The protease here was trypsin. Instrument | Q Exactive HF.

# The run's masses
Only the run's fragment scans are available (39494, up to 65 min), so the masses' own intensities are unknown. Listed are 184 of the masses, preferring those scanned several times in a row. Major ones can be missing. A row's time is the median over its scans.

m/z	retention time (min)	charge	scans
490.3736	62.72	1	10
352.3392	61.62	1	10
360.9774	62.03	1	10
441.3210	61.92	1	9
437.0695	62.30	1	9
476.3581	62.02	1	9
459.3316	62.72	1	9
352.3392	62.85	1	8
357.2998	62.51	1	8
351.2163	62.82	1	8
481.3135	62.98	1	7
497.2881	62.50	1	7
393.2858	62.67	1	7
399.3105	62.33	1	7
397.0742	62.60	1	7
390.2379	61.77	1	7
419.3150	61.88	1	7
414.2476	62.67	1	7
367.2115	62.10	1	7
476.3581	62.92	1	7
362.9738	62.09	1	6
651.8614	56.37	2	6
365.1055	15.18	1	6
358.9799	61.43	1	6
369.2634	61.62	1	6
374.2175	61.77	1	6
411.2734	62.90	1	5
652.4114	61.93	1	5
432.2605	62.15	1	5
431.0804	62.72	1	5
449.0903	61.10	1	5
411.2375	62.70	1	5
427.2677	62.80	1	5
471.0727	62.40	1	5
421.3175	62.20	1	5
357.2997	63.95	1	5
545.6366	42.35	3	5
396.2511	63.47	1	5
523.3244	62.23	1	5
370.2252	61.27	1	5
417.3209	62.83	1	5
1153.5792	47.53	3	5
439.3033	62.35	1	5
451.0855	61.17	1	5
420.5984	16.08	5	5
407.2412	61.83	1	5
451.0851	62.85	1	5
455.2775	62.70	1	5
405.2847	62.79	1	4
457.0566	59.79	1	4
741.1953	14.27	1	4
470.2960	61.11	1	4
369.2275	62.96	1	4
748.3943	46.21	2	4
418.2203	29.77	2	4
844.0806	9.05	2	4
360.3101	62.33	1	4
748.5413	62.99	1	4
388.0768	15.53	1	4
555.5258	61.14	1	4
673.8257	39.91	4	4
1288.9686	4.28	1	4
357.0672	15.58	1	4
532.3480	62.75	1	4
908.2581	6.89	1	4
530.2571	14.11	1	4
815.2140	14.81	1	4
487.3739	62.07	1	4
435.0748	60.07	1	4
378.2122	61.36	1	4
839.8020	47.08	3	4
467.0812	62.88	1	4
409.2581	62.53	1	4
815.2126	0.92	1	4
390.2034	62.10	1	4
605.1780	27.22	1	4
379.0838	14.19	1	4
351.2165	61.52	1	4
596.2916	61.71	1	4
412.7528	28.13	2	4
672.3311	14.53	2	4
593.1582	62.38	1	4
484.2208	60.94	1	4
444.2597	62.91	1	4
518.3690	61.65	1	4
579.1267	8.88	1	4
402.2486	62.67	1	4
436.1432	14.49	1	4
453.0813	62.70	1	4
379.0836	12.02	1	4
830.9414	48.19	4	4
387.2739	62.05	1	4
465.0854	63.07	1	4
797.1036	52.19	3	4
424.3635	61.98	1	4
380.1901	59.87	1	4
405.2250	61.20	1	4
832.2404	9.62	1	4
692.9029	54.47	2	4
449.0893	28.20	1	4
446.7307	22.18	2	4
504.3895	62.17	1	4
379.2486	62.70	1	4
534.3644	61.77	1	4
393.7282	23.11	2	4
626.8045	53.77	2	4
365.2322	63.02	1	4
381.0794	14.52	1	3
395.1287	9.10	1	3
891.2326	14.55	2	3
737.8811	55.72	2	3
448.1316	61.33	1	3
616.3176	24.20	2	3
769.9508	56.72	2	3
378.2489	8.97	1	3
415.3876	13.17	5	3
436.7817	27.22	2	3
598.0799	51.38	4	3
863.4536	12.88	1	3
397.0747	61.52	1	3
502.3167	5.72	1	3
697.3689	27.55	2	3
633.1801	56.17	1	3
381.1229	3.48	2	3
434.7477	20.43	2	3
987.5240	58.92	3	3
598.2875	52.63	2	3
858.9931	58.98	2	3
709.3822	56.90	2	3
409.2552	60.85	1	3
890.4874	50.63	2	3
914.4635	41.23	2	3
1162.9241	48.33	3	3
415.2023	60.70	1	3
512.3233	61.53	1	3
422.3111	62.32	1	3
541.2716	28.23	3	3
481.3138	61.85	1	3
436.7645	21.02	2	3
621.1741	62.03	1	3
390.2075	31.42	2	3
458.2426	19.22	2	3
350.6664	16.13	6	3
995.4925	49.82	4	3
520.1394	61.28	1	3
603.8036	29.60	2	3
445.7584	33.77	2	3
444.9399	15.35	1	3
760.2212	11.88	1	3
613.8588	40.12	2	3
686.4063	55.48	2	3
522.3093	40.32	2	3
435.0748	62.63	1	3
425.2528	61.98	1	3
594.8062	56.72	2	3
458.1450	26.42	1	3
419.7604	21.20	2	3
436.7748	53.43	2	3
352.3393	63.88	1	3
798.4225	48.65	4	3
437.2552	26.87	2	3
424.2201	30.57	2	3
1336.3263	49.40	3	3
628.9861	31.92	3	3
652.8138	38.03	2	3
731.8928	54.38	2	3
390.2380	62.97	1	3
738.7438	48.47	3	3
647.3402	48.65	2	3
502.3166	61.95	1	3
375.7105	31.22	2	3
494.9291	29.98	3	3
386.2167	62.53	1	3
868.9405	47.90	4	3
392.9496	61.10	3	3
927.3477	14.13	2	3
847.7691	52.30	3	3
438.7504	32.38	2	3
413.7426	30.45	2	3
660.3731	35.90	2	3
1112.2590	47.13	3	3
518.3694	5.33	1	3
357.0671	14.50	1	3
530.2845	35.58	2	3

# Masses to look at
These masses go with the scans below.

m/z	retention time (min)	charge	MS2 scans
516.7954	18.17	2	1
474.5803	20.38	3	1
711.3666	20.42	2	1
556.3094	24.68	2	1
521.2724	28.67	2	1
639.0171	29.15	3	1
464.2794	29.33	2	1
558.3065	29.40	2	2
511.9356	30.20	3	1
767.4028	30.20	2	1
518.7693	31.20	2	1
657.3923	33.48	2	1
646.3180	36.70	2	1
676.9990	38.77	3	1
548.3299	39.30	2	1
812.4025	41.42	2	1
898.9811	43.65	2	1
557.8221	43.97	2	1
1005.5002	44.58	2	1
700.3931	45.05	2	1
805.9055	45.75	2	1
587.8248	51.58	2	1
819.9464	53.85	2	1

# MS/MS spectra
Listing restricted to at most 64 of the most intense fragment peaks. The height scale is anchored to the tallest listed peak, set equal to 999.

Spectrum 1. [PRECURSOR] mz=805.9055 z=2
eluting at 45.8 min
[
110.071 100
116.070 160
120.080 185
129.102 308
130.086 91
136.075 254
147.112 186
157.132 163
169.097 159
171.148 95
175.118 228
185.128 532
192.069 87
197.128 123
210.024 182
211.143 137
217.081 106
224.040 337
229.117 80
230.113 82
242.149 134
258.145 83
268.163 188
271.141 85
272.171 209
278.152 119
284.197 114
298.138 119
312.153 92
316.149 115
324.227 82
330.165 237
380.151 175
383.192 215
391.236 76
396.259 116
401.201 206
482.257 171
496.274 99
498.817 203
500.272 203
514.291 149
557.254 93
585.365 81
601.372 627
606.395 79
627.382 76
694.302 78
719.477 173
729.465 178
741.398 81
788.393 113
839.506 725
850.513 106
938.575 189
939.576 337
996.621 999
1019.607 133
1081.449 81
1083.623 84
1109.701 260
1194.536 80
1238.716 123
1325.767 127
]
Peaks accounted for: -
First choice: no reliable match
Seems to contain ions of: LAVSELPAVKPLLMK [z=2] - 147.112 y1, 185.128 b2, 278.152 y2, 284.197 b3, 391.236 y3, 500.272 b5, 601.372 y5, 729.465 y6, 996.621 y9

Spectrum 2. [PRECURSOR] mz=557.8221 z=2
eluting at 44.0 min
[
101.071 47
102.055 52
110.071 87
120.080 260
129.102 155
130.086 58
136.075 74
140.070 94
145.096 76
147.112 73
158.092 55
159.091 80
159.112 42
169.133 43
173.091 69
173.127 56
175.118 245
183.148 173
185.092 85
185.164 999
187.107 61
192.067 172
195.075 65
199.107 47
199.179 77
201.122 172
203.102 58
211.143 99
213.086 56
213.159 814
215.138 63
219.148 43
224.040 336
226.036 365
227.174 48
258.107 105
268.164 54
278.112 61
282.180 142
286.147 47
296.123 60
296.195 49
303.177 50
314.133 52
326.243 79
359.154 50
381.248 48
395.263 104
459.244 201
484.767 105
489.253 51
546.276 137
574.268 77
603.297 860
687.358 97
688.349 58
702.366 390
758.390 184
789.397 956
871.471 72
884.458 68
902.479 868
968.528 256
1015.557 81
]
Peaks accounted for: 175.118 y1 +R, 303.177 y3 +GA, 489.253 y4 +W, 546.276 y5 +G, 603.297 y6 +G, 702.366 y7 +V, 789.397 y8 +S, 902.479 y9 +L, 1015.557 y10 +L, 213.159 b2 +VL, 326.243 b3 +L, 158.092 y1-17, 286.147 y3-17, 395.263 b4-18, 185.164 a2, 159.112 int SV-28, 173.127 int LS-28, 187.107 int SV, 199.179 int LL-28, 201.122 int LS, 227.174 int LL, 159.091 immonium W
First choice: VLLSVGGWGAR (prob. 99%)

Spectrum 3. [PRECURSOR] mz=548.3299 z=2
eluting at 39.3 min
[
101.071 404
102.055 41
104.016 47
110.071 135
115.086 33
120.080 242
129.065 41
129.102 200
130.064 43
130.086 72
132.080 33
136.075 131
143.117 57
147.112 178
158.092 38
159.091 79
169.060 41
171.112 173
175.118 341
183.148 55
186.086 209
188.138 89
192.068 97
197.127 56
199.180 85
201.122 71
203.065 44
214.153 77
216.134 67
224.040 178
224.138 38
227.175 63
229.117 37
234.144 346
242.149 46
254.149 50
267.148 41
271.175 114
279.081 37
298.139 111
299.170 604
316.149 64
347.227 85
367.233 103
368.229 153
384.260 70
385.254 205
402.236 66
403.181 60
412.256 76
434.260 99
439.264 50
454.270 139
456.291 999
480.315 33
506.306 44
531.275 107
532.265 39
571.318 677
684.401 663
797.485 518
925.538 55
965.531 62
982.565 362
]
Peaks accounted for: 175.118 y1 +R, 385.254 y3 +PL, 456.291 y4 +A, 571.318 y5 +D, 684.401 y6 +L, 797.485 y7 +L, 925.538 y8 +Q, 982.565 y9 +G, 171.112 b2 +IG, 299.170 b3 +Q, 412.256 b4 +L, 158.092 y1-17, 368.229 y3-17, 439.264 y4-17, 454.270 y8-18(2+), 965.531 y9-17, 143.117 a2, 271.175 a3, 384.260 a4, 186.086 int GQ, 199.180 int LL-28, 201.122 int LD-28, 214.153 int QL-28, 227.175 int LL, 229.117 int LD, 242.149 int QL, 101.071 immonium Q
First choice: IGQLLDAPLR (prob. 99%)

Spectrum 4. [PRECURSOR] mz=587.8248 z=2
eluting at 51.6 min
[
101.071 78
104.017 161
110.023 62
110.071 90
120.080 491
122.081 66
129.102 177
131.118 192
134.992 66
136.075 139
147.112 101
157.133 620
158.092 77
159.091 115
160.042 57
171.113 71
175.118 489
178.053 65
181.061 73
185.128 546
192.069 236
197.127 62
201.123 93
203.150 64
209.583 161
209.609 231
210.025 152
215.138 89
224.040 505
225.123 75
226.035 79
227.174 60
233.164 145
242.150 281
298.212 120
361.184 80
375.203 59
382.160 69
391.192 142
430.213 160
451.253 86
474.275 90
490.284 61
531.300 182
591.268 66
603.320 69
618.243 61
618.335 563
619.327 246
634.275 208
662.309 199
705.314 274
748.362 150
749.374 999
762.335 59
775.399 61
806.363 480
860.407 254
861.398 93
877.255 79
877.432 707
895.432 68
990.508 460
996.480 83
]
Peaks accounted for: 175.118 y1 +R, 531.300 y4 +GWL, 618.335 y5 +S, 749.374 y6 +M, 877.432 y7 +Q, 990.508 y8 +L, 185.128 b2 +AL, 298.212 b3 +L, 158.092 y1-17, 860.407 y7-17, 430.213 y7-18(2+), 157.133 a2, 227.174 int LL, 242.150 int LQ, 101.071 immonium Q, 159.091 immonium W
First choice: ALLQMSGWLR (prob. 99%)

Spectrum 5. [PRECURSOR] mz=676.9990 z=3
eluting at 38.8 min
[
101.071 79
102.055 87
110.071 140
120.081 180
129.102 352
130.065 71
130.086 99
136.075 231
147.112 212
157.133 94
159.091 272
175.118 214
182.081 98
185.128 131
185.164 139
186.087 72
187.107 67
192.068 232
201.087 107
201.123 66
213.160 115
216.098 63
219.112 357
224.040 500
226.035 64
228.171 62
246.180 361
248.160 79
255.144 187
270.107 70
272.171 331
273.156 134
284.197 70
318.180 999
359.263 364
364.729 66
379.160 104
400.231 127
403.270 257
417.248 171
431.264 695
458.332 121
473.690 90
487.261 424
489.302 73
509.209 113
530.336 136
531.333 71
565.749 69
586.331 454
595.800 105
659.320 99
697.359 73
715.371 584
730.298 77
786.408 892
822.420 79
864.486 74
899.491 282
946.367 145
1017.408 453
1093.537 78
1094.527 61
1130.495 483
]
Peaks accounted for: 175.118 y1 +R, 272.171 y2 +P, 400.231 y3 +Q, 487.261 y4 +S, 586.331 y5 +V, 715.371 y6 +E, 786.408 y7 +A, 899.491 y8 +L, 730.298 b6, 946.367 b8 +TD, 473.690 b8(2+), 1017.408 b9 +A, 509.209 b9(2+), 1130.495 b10 +L, 565.749 b10(2+), 255.144 y2-17, 697.359 y6-18, 101.071 immonium Q, 102.055 immonium E
First choice: KDNDEQTDALLAEVSQPR (prob. 99%)

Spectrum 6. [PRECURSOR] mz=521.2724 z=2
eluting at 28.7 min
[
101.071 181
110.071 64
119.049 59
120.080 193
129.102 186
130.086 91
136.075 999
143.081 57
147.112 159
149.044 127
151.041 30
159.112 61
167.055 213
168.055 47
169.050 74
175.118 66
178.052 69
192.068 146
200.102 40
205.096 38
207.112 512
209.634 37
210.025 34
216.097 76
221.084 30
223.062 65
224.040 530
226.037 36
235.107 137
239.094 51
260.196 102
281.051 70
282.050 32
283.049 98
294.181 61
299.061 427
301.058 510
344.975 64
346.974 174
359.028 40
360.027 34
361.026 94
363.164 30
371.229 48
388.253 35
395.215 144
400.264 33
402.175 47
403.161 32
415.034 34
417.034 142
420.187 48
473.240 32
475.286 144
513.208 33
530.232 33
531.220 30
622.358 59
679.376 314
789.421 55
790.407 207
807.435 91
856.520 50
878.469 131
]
Peaks accounted for: 147.112 y1 +K, 260.196 y2 +L, 388.253 y3 +Q, 475.286 y4 +S, 622.358 y5 +F, 679.376 y6 +G, 807.435 y7 +Q, 878.469 y8 +A, 235.107 b2 +YA, 363.164 b3 +Q, 420.187 b4 +G, 129.102 y1-18, 130.086 y1-17, 371.229 y3-17, 789.421 y7-18, 790.407 y7-17, 395.215 y7-18(2+), 402.175 b4-18, 403.161 b4-17, 207.112 a2, 200.102 int AQ, 205.096 int GF, 216.097 int SQ, 101.071 immonium Q, 120.080 immonium F, 136.075 immonium Y
First choice: YAQGFSQLK (prob. 99%)

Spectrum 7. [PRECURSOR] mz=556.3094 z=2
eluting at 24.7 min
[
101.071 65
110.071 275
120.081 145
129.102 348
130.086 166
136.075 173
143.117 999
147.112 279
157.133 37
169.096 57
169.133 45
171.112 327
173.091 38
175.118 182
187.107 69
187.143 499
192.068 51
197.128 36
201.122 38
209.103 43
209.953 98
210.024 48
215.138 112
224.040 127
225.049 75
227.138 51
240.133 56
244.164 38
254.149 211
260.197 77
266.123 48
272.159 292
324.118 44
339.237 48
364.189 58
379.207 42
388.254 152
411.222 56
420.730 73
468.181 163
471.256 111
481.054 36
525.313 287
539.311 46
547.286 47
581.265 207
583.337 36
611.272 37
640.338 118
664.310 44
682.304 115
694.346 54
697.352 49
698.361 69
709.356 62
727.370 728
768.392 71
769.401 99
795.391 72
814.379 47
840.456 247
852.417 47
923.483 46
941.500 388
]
Peaks accounted for: 147.112 y1 +K, 260.197 y2 +I, 388.254 y4 +GA, 525.313 y5 +H, 640.338 y6 +D, 727.370 y7 +S, 364.189 y7(2+), 840.456 y8 +I, 420.730 y8(2+), 941.500 y9 +T, 471.256 y9(2+), 171.112 b2 +GI, 272.159 b3 +T, 852.417 b9, 129.102 y1-18, 130.086 y1-17, 709.356 y7-18, 923.483 y9-18, 254.149 b3-18, 143.117 a2, 244.164 a3, 187.143 int IT-28, 197.128 int IT-18, 201.122 int IS, 215.138 int IT, 266.123 int HGA, 379.207 int HGAI, 110.071 immonium H
First choice: GITISDHGAIK (prob. 99%)

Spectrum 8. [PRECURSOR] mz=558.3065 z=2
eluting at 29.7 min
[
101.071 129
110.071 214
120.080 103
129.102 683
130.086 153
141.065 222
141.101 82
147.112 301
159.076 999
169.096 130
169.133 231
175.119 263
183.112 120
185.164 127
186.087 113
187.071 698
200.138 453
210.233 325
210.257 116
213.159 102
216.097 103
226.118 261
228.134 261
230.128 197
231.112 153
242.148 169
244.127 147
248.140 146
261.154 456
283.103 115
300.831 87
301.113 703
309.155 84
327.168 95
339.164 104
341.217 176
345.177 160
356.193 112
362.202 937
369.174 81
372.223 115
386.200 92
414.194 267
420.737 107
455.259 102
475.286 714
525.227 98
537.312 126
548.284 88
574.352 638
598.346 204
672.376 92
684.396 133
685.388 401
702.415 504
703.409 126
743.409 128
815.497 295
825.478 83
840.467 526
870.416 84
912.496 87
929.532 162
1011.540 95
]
Peaks accounted for: 147.112 y1 +K, 261.154 y2 +N, 362.202 y3 +T, 475.286 y4 +I, 574.352 y5 +V, 702.415 y6 +Q, 815.497 y7 +L, 929.532 y8 +N, 187.071 b2 +DA, 301.113 b3 +N, 414.194 b4 +L, 129.102 y1-18, 130.086 y1-17, 244.127 y2-17, 345.177 y3-17, 684.396 y6-18, 685.388 y6-17, 283.103 b3-18, 525.227 b5-17, 159.076 a2, 386.200 a4, 185.164 int VI-28, 186.087 int AN, 200.138 int NL-28, 213.159 int VI, 216.097 int TN, 228.134 int NL, 242.148 int LQ, 341.217 int LQV, 356.193 int NLQ, 455.259 int NLQV, 101.071 immonium Q
First choice: DANLQVITNK (prob. 99%)

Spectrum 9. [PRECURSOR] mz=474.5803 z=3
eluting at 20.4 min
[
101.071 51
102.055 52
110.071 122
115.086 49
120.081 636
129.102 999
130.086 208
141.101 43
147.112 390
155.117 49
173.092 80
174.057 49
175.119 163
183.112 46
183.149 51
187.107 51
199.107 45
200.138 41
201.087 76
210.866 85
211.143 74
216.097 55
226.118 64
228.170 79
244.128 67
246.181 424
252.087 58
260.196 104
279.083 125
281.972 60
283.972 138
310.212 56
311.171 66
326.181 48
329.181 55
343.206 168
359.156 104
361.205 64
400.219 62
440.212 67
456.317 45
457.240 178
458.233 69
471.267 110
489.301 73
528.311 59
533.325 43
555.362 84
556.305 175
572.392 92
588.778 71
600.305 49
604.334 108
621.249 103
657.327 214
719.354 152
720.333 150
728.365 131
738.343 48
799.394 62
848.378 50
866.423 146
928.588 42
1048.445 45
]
Peaks accounted for: 147.112 y1 +K, 246.181 y2 +V, 361.205 y3 +D, 489.301 y4 +K, 604.334 y5 +D, 719.354 y6 +D, 866.423 y7 +F, 200.138 b2 +KA, 329.181 b3 +E, 400.219 b4 +A, 457.240 b5 +G, 556.305 b6 +V, 588.778 b11(2+), 129.102 y1-18, 130.086 y1-17, 228.170 y2-18, 183.112 b2-17, 311.171 b3-18, 440.212 b5-17, 528.311 a6, 359.156 int DDK, 102.055 immonium E, 120.081 immonium F
First choice: KAEAGVFDDKDVK (prob. 99%)
Probably co-isolated: VSKPLVAAGEQPAR [z=3] - 175.119 y1, 187.107 b2, 343.206 y3, 471.267 y4, 600.305 y5, 657.327 y6, 728.365 y7

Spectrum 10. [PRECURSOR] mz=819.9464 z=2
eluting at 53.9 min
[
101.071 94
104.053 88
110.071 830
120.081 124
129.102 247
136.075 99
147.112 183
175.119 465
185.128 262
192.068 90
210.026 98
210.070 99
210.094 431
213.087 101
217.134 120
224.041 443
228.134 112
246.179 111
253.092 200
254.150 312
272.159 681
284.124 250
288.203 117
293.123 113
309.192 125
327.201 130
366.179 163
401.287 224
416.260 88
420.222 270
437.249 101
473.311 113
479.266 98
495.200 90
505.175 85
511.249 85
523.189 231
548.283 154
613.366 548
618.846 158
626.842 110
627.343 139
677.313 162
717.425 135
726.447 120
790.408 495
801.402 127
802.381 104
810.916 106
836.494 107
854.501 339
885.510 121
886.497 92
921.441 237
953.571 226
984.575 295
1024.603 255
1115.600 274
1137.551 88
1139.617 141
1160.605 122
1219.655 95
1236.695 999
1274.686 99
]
Peaks accounted for: 175.119 y1 +R, 288.203 y2 +L, 401.287 y3 +L, 613.366 y5 +PD, 726.447 y6 +I, 854.501 y7 +Q, 953.571 y8 +V, 1024.603 y9 +A, 1236.695 y11 +PD, 618.846 y11(2+), 185.128 b2 +IA, 272.159 b3 +S, 836.494 y7-18, 1219.655 y11-17, 254.150 b3-18, 284.124 int PDA, 511.249 int PDAVQ, 101.071 immonium Q, 104.053 immonium M
First choice: IASMPDAVQIPDLLR (prob. 99%)

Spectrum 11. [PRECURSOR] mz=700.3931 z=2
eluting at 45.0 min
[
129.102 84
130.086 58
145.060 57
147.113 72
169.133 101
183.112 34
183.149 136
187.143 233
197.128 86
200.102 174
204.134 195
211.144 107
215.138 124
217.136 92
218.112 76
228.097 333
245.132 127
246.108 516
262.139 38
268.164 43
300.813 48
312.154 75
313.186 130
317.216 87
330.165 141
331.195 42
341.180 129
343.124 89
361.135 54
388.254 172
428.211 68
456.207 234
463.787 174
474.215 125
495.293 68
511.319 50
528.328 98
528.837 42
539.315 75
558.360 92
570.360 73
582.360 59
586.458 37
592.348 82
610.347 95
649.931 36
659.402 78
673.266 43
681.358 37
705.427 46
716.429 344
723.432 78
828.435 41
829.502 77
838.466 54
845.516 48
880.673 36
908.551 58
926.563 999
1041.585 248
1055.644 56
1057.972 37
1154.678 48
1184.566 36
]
Peaks accounted for: 147.113 y1 +K, 204.134 y2 +G, 317.216 y3 +L, 388.254 y4 +A, 558.360 y6 +GI, 659.402 y7 +T, 716.429 y8 +G, 926.563 y10 +PL, 463.787 y10(2+), 1041.585 y11 +D, 1154.678 y12 +L, 145.060 b2 +SG, 246.108 b3 +T, 474.215 b5 +LD, 129.102 y1-18, 130.086 y1-17, 908.551 y10-18, 228.097 b3-18, 341.180 b4-18, 456.207 b5-18, 218.112 a3, 183.149 int PL-28, 187.143 int TL-28, 197.128 int TL-18, 211.144 int PL, 215.138 int TL, 268.164 int PLG, 312.154 int TLD-18, 330.165 int TLD, 539.315 int PLGTGI
First choice: SGTLDPLGTGIALGK (prob. 99%)

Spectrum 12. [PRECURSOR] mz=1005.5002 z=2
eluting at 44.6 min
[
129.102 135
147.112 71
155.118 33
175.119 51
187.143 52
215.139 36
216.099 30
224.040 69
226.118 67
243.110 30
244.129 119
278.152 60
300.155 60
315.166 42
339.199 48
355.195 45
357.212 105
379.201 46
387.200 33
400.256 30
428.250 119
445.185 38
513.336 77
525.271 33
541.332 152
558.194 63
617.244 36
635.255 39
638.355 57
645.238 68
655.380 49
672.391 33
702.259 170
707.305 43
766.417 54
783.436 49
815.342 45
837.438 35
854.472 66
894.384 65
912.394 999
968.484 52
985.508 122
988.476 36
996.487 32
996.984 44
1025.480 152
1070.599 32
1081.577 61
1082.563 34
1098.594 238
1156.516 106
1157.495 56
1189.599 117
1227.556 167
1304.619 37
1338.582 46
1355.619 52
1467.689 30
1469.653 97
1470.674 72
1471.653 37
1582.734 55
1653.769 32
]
Peaks accounted for: 175.119 y1 +R, 387.200 y3 +PD, 1189.599 y10, 1304.619 y11 +D, 1467.689 y12 +Y, 215.139 b2 +TI, 187.143 a2, 996.487 parent-18(2+), 996.984 parent-17(2+)
First choice: TISQLYDPEKGMFLPDR (prob. 90%)

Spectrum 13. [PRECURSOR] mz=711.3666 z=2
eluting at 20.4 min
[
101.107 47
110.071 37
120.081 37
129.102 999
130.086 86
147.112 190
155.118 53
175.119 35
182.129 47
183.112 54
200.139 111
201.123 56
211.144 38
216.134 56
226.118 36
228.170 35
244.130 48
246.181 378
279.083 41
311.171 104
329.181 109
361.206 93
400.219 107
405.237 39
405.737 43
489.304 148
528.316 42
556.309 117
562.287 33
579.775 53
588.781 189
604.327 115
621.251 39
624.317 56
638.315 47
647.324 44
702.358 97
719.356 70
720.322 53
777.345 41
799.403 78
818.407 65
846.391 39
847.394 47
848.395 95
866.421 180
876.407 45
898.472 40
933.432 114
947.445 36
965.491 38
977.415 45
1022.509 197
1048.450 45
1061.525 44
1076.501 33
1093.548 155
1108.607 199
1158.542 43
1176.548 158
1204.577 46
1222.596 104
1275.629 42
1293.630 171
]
The same neutral mass as scan 9, at another charge and at about the same time. Shared peaks include that scan's b11(2+), y1, y2, y3, y4, y5, y6 and y7.
Peaks accounted for: 147.112 y1 +K, 246.181 y2 +V, 361.206 y3 +D, 489.304 y4 +K, 604.327 y5 +D, 719.356 y6 +D, 866.421 y7 +F, 965.491 y8 +V, 1022.509 y9 +G, 1093.548 y10 +A, 1222.596 y11 +E, 1293.630 y12 +A, 647.324 y12(2+), 200.139 b2 +KA, 329.181 b3 +E, 400.219 b4 +A, 556.309 b6 +GV, 818.407 b8 +FD, 933.432 b9 +D, 1061.525 b10 +K, 1176.548 b11 +D, 588.781 b11(2+), 1275.629 b12 +V, 638.315 b12(2+), 129.102 y1-18, 130.086 y1-17, 228.170 y2-18, 1204.577 y11-18, 182.129 b2-18, 183.112 b2-17, 311.171 b3-18, 1158.542 b11-18, 579.775 b11-18(2+), 101.107 a1, 528.316 a6, 702.358 parent-18(2+), 216.134 int DK-28, 244.130 int DK, 120.081 immonium F
First choice: KAEAGVFDDKDVK (prob. 99%)

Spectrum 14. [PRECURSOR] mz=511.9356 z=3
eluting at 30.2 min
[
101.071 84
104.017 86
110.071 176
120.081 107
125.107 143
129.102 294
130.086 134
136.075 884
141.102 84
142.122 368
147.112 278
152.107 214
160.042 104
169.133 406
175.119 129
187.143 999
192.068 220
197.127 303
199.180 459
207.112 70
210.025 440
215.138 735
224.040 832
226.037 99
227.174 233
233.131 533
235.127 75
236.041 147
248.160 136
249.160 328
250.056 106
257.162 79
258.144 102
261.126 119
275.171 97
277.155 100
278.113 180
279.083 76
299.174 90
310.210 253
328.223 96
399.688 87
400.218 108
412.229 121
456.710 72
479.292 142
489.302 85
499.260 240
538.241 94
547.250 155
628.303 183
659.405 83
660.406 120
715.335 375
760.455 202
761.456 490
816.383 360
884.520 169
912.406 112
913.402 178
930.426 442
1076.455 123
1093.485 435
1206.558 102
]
Peaks accounted for: 147.112 y1 +K, 275.171 y2 +Q, 412.229 y3 +H, 499.260 y4 +S, 628.303 y5 +E, 715.335 y6 +S, 816.383 y7 +T, 930.426 y8 +N, 1093.485 y9 +Y, 547.250 y9(2+), 215.138 b2 +LT, 328.223 b3 +L, 129.102 y1-18, 130.086 y1-17, 257.162 y2-18, 258.144 y2-17, 399.688 y7-18(2+), 913.402 y8-17, 456.710 y8-18(2+), 1076.455 y9-17, 538.241 y9-18(2+), 197.127 b2-18, 310.210 b3-18, 187.143 a2, 199.180 int LL-28, 227.174 int LL, 249.160 int LY-28, 277.155 int LY, 278.113 int YN, 101.071 immonium Q, 110.071 immonium H, 136.075 immonium Y
First choice: LTLLYNTSESHQK (prob. 99%)

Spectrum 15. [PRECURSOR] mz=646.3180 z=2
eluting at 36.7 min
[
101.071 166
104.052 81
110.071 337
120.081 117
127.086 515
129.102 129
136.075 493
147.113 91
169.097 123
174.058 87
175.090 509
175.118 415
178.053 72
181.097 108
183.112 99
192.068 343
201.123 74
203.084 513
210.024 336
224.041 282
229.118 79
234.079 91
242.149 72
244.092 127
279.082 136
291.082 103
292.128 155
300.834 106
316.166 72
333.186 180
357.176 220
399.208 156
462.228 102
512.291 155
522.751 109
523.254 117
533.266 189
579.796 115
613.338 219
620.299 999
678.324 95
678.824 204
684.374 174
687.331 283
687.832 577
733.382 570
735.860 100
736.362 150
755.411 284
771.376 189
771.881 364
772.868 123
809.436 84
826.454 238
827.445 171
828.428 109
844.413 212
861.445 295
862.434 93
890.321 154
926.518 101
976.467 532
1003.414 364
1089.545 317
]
Peaks accounted for: 175.118 y1 +R, 333.186 y3 +TG, 462.228 y4 +E, 533.266 y5 +A, 620.299 y6 +S, 733.382 y7 +L, 861.445 y8 +Q, 976.467 y9 +D, 1089.545 y10 +L, 203.084 b2 +AM, 316.166 b3 +L, 844.413 y8-17, 175.090 a2, 357.176 int LDQ, 101.071 immonium Q, 104.052 immonium M
First choice: AMLDQLSAETGR (prob. 99%)

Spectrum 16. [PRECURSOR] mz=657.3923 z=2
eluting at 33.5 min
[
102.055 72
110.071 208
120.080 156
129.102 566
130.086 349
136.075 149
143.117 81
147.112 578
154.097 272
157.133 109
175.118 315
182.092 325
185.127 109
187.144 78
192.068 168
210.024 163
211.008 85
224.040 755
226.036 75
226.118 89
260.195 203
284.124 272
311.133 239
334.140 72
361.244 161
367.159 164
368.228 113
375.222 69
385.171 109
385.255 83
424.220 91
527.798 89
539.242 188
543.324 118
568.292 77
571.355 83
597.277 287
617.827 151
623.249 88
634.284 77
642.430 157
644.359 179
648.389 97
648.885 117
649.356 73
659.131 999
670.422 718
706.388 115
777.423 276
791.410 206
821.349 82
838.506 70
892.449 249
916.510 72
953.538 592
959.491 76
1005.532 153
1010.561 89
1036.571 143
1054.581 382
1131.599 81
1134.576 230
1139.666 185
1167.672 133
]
Peaks accounted for: 147.112 y1 +K, 260.195 y2 +I, 361.244 y3 +T, 644.359 y6 +PAD, 571.355 b5, 670.422 b6 +V, 838.506 b8 +PA, 953.538 b9 +D, 1054.581 b10 +T, 527.798 b10(2+), 1167.672 b11 +I, 129.102 y1-18, 130.086 y1-17, 1139.666 y11-18, 1036.571 b10-18, 642.430 a6, 648.389 parent-18(2+), 648.885 parent-17(2+), 284.124 int PAD, 385.171 int PADT
First choice: RLSITVPADTIK (prob. 99%)

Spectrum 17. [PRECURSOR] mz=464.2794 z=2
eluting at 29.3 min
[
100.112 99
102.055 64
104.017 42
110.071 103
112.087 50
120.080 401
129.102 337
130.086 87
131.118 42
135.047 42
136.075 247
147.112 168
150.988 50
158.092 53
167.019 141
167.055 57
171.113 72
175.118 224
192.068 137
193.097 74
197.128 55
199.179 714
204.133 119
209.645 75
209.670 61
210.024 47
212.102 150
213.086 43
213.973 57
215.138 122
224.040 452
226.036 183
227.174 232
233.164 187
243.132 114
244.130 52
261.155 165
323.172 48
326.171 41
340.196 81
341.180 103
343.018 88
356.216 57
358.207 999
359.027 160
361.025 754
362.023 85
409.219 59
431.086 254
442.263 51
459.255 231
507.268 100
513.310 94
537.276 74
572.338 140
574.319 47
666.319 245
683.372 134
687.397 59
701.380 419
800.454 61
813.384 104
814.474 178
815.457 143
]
Peaks accounted for: 147.112 y1 +K, 261.155 y2 +N, 358.207 y3 +P, 459.255 y4 +T, 572.338 y5 +I, 701.380 y6 +E, 814.474 y7 +L, 227.174 b2 +IL, 356.216 b3 +E, 129.102 y1-18, 130.086 y1-17, 244.130 y2-17, 340.196 y3-18, 341.180 y3-17, 683.372 y6-18, 199.179 a2, 102.055 immonium E
First choice: ILEITPNK (prob. 99%)

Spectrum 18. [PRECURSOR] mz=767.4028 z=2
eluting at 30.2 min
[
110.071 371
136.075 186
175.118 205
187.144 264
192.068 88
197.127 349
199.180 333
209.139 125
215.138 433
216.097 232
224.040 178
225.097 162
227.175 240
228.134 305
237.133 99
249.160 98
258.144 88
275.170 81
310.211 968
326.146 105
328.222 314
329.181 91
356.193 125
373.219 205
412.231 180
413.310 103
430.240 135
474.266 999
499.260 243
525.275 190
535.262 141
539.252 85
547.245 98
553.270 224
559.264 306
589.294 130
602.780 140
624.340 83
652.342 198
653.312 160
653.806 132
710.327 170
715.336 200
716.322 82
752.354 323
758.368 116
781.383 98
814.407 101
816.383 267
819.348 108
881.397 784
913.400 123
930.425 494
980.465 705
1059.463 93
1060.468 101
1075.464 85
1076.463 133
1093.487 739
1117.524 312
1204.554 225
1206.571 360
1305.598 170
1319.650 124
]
Same neutral mass as scan 14, in a different charge state and at about the same time. The peaks in common include scan 14's y2, y3, y4, y6, y7, y8, y9 and y9(2+).
Peaks accounted for: 275.170 y2 +QK, 412.231 y3 +H, 499.260 y4 +S, 715.336 y6 +SE, 816.383 y7 +T, 930.425 y8 +N, 1093.487 y9 +Y, 547.245 y9(2+), 1206.571 y10 +L, 1319.650 y11 +L, 215.138 b2 +LT, 328.222 b3 +L, 258.144 y2-17, 913.400 y8-17, 1076.463 y9-17, 197.127 b2-18, 310.211 b3-18, 187.144 a2, 199.180 int LL-28, 216.097 int NT, 225.097 int SH, 227.175 int LL, 110.071 immonium H, 136.075 immonium Y
First choice: LTLLYNTSESHQK (prob. 99%)

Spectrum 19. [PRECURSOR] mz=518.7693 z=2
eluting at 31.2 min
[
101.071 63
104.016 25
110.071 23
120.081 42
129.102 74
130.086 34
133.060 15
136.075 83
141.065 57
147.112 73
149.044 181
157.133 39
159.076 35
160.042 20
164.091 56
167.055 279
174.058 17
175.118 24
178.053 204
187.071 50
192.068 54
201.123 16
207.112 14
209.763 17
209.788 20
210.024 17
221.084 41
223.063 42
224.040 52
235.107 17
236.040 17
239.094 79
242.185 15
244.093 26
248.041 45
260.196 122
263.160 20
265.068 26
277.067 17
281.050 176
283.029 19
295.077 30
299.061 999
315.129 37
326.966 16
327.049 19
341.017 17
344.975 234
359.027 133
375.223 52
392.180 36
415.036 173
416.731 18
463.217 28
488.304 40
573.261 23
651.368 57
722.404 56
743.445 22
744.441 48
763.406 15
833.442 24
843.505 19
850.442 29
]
Peaks accounted for: 147.112 y1 +K, 260.196 y2 +I, 375.223 y3 +D, 488.304 y4 +I, 651.368 y5 +Y, 722.404 y6 +A, 187.071 b2 +AD, 315.129 b3 +Q, 129.102 y1-18, 130.086 y1-17, 242.185 y2-18, 833.442 y7-17, 416.731 y7-18(2+), 159.076 a2, 101.071 immonium Q, 136.075 immonium Y
First choice: ADQAYIDIK (prob. 99%)

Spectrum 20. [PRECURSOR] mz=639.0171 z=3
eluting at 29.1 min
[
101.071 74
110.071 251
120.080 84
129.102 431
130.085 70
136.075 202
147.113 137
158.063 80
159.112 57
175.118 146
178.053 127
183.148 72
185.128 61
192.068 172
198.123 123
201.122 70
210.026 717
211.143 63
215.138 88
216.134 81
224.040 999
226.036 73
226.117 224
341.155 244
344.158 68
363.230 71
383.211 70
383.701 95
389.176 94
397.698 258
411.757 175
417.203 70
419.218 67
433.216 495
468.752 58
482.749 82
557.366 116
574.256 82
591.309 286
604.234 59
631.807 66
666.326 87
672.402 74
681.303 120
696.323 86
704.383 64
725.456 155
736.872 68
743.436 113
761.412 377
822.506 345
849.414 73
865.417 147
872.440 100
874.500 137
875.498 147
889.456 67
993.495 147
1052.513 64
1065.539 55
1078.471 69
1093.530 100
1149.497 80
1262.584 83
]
Peaks accounted for: 147.113 y1 +K, 557.366 y5, 725.456 y7 +PA, 363.230 y7(2+), 822.506 y8 +P, 411.757 y8(2+), 681.303 b6, 341.155 b6(2+), 397.698 b7(2+) +L, 865.417 b8 +A, 433.216 b8(2+), 482.749 b9(2+) +V, 1093.530 b10 +E, 129.102 y1-18, 130.085 y1-17, 1065.539 a10, 110.071 immonium H
First choice: TGNRHDLAVEPPAPTVLK (prob. 90%)

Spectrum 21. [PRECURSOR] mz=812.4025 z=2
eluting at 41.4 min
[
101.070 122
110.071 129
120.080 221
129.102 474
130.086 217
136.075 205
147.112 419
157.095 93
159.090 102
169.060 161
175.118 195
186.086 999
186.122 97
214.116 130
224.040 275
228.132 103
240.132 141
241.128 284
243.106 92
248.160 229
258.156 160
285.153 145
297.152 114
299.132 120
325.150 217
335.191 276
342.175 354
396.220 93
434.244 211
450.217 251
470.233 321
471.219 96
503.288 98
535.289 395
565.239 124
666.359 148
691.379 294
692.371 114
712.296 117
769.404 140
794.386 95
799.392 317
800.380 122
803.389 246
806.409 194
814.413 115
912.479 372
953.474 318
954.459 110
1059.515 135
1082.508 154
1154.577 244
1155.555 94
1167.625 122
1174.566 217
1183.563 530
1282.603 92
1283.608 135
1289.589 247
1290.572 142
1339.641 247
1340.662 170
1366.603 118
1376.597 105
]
Peaks accounted for: 147.112 y1 +K, 434.244 y3 +C[+71.0371]L, 535.289 y4 +T, 691.379 y6 +GV, 806.409 y7 +N[+0.9840], 953.474 y8 +F, 1082.508 y9 +E, 1183.563 y10 +T, 1339.641 y12 +GV, 186.086 b2 +AN, 285.153 b3 +V, 342.175 b4 +G, 129.102 y1-18, 130.086 y1-17, 169.060 b2-17, 325.150 b4-17, 800.380 b8-18, 803.389 parent-18(2+), 157.095 int VG, 186.122 int NV-28, 214.116 int NV, 120.080 immonium F
First choice: ANVGVTEFN[+0.9840]GVTC[+71.0371]LK (prob. 90%)

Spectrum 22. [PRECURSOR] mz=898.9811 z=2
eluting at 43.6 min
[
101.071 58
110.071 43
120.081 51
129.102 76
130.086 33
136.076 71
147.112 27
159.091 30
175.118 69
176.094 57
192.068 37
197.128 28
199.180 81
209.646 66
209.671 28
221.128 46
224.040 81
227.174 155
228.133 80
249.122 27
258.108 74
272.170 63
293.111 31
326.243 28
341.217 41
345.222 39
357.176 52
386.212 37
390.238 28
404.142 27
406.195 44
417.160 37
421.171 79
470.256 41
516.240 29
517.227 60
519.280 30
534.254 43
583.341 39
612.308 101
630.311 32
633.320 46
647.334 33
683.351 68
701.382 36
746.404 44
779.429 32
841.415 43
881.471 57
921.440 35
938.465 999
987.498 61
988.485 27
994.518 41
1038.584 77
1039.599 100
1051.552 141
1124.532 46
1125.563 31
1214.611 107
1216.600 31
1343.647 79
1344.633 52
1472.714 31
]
Peaks accounted for: 175.118 y1 +R, 272.170 y2 +P, 386.212 y3 +N, 612.308 y5 +PE, 683.351 y6 +A, 841.415 y8 +GT, 938.465 y9 +P, 1051.552 y10 +L, 1214.611 y11 +Y, 1343.647 y12 +E, 227.174 b2 +LL, 326.243 b3 +V, 583.341 b5 +QE, 746.404 b6 +Y, 921.440 y9-17, 199.180 a2, 228.133 int VQ, 258.108 int QE, 293.111 int EY, 341.217 int LVQ, 357.176 int VQE, 406.195 int EYL, 421.171 int QEY, 470.256 int LVQE, 534.254 int QEYL, 101.071 immonium Q, 136.076 immonium Y
First choice: LLVQEYLPGTAPENPR (prob. 99%)

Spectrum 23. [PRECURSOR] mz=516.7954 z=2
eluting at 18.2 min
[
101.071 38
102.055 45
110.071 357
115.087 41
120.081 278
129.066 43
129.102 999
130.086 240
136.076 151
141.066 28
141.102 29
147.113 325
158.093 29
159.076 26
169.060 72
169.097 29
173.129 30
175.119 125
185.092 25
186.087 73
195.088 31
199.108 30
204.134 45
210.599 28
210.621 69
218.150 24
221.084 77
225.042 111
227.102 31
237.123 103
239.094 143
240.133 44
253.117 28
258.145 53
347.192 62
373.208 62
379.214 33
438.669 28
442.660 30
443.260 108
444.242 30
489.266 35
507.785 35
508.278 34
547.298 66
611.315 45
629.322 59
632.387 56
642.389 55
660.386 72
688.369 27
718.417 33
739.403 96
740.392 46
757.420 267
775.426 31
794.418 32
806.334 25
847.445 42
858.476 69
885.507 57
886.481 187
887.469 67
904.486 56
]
Peaks accounted for: 147.113 y1 +K, 373.208 y3 +PE, 642.389 y5 +RL, 757.420 y6 +D, 379.214 y6(2+), 885.507 y7 +K, 443.260 y7(2+), 547.298 b4, 660.386 b5 +L, 886.481 b7 +PE, 129.102 y1-18, 130.086 y1-17, 258.145 y2-18, 739.403 y6-18, 740.392 y6-17, 632.387 a5, 507.785 parent-18(2+), 508.278 parent-17(2+), 102.055 immonium E, 120.081 immonium F
First choice: FKDRLPEK (prob. 99%)

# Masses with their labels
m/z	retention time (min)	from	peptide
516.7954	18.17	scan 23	FKDRLPEK
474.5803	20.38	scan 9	KAEAGVFDDKDVK
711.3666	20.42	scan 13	KAEAGVFDDKDVK
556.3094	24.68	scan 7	GITISDHGAIK
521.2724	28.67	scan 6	YAQGFSQLK
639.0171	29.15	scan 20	TGNRHDLAVEPPAPTVLK
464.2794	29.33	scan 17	ILEITPNK
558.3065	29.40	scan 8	DANLQVITNK
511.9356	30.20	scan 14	LTLLYNTSESHQK
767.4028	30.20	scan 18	LTLLYNTSESHQK
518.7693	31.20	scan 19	ADQAYIDIK
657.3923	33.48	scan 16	RLSITVPADTIK
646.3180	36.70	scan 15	AMLDQLSAETGR
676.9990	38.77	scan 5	KDNDEQTDALLAEVSQPR
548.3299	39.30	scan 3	IGQLLDAPLR
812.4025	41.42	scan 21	ANVGVTEFN[+0.9840]GVTC[+71.0371]LK
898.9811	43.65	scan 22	LLVQEYLPGTAPENPR
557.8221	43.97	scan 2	VLLSVGGWGAR
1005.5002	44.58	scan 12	TISQLYDPEKGMFLPDR
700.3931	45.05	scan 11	SGTLDPLGTGIALGK
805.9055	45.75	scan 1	unknown
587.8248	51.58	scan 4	ALLQMSGWLR
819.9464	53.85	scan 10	IASMPDAVQIPDLLR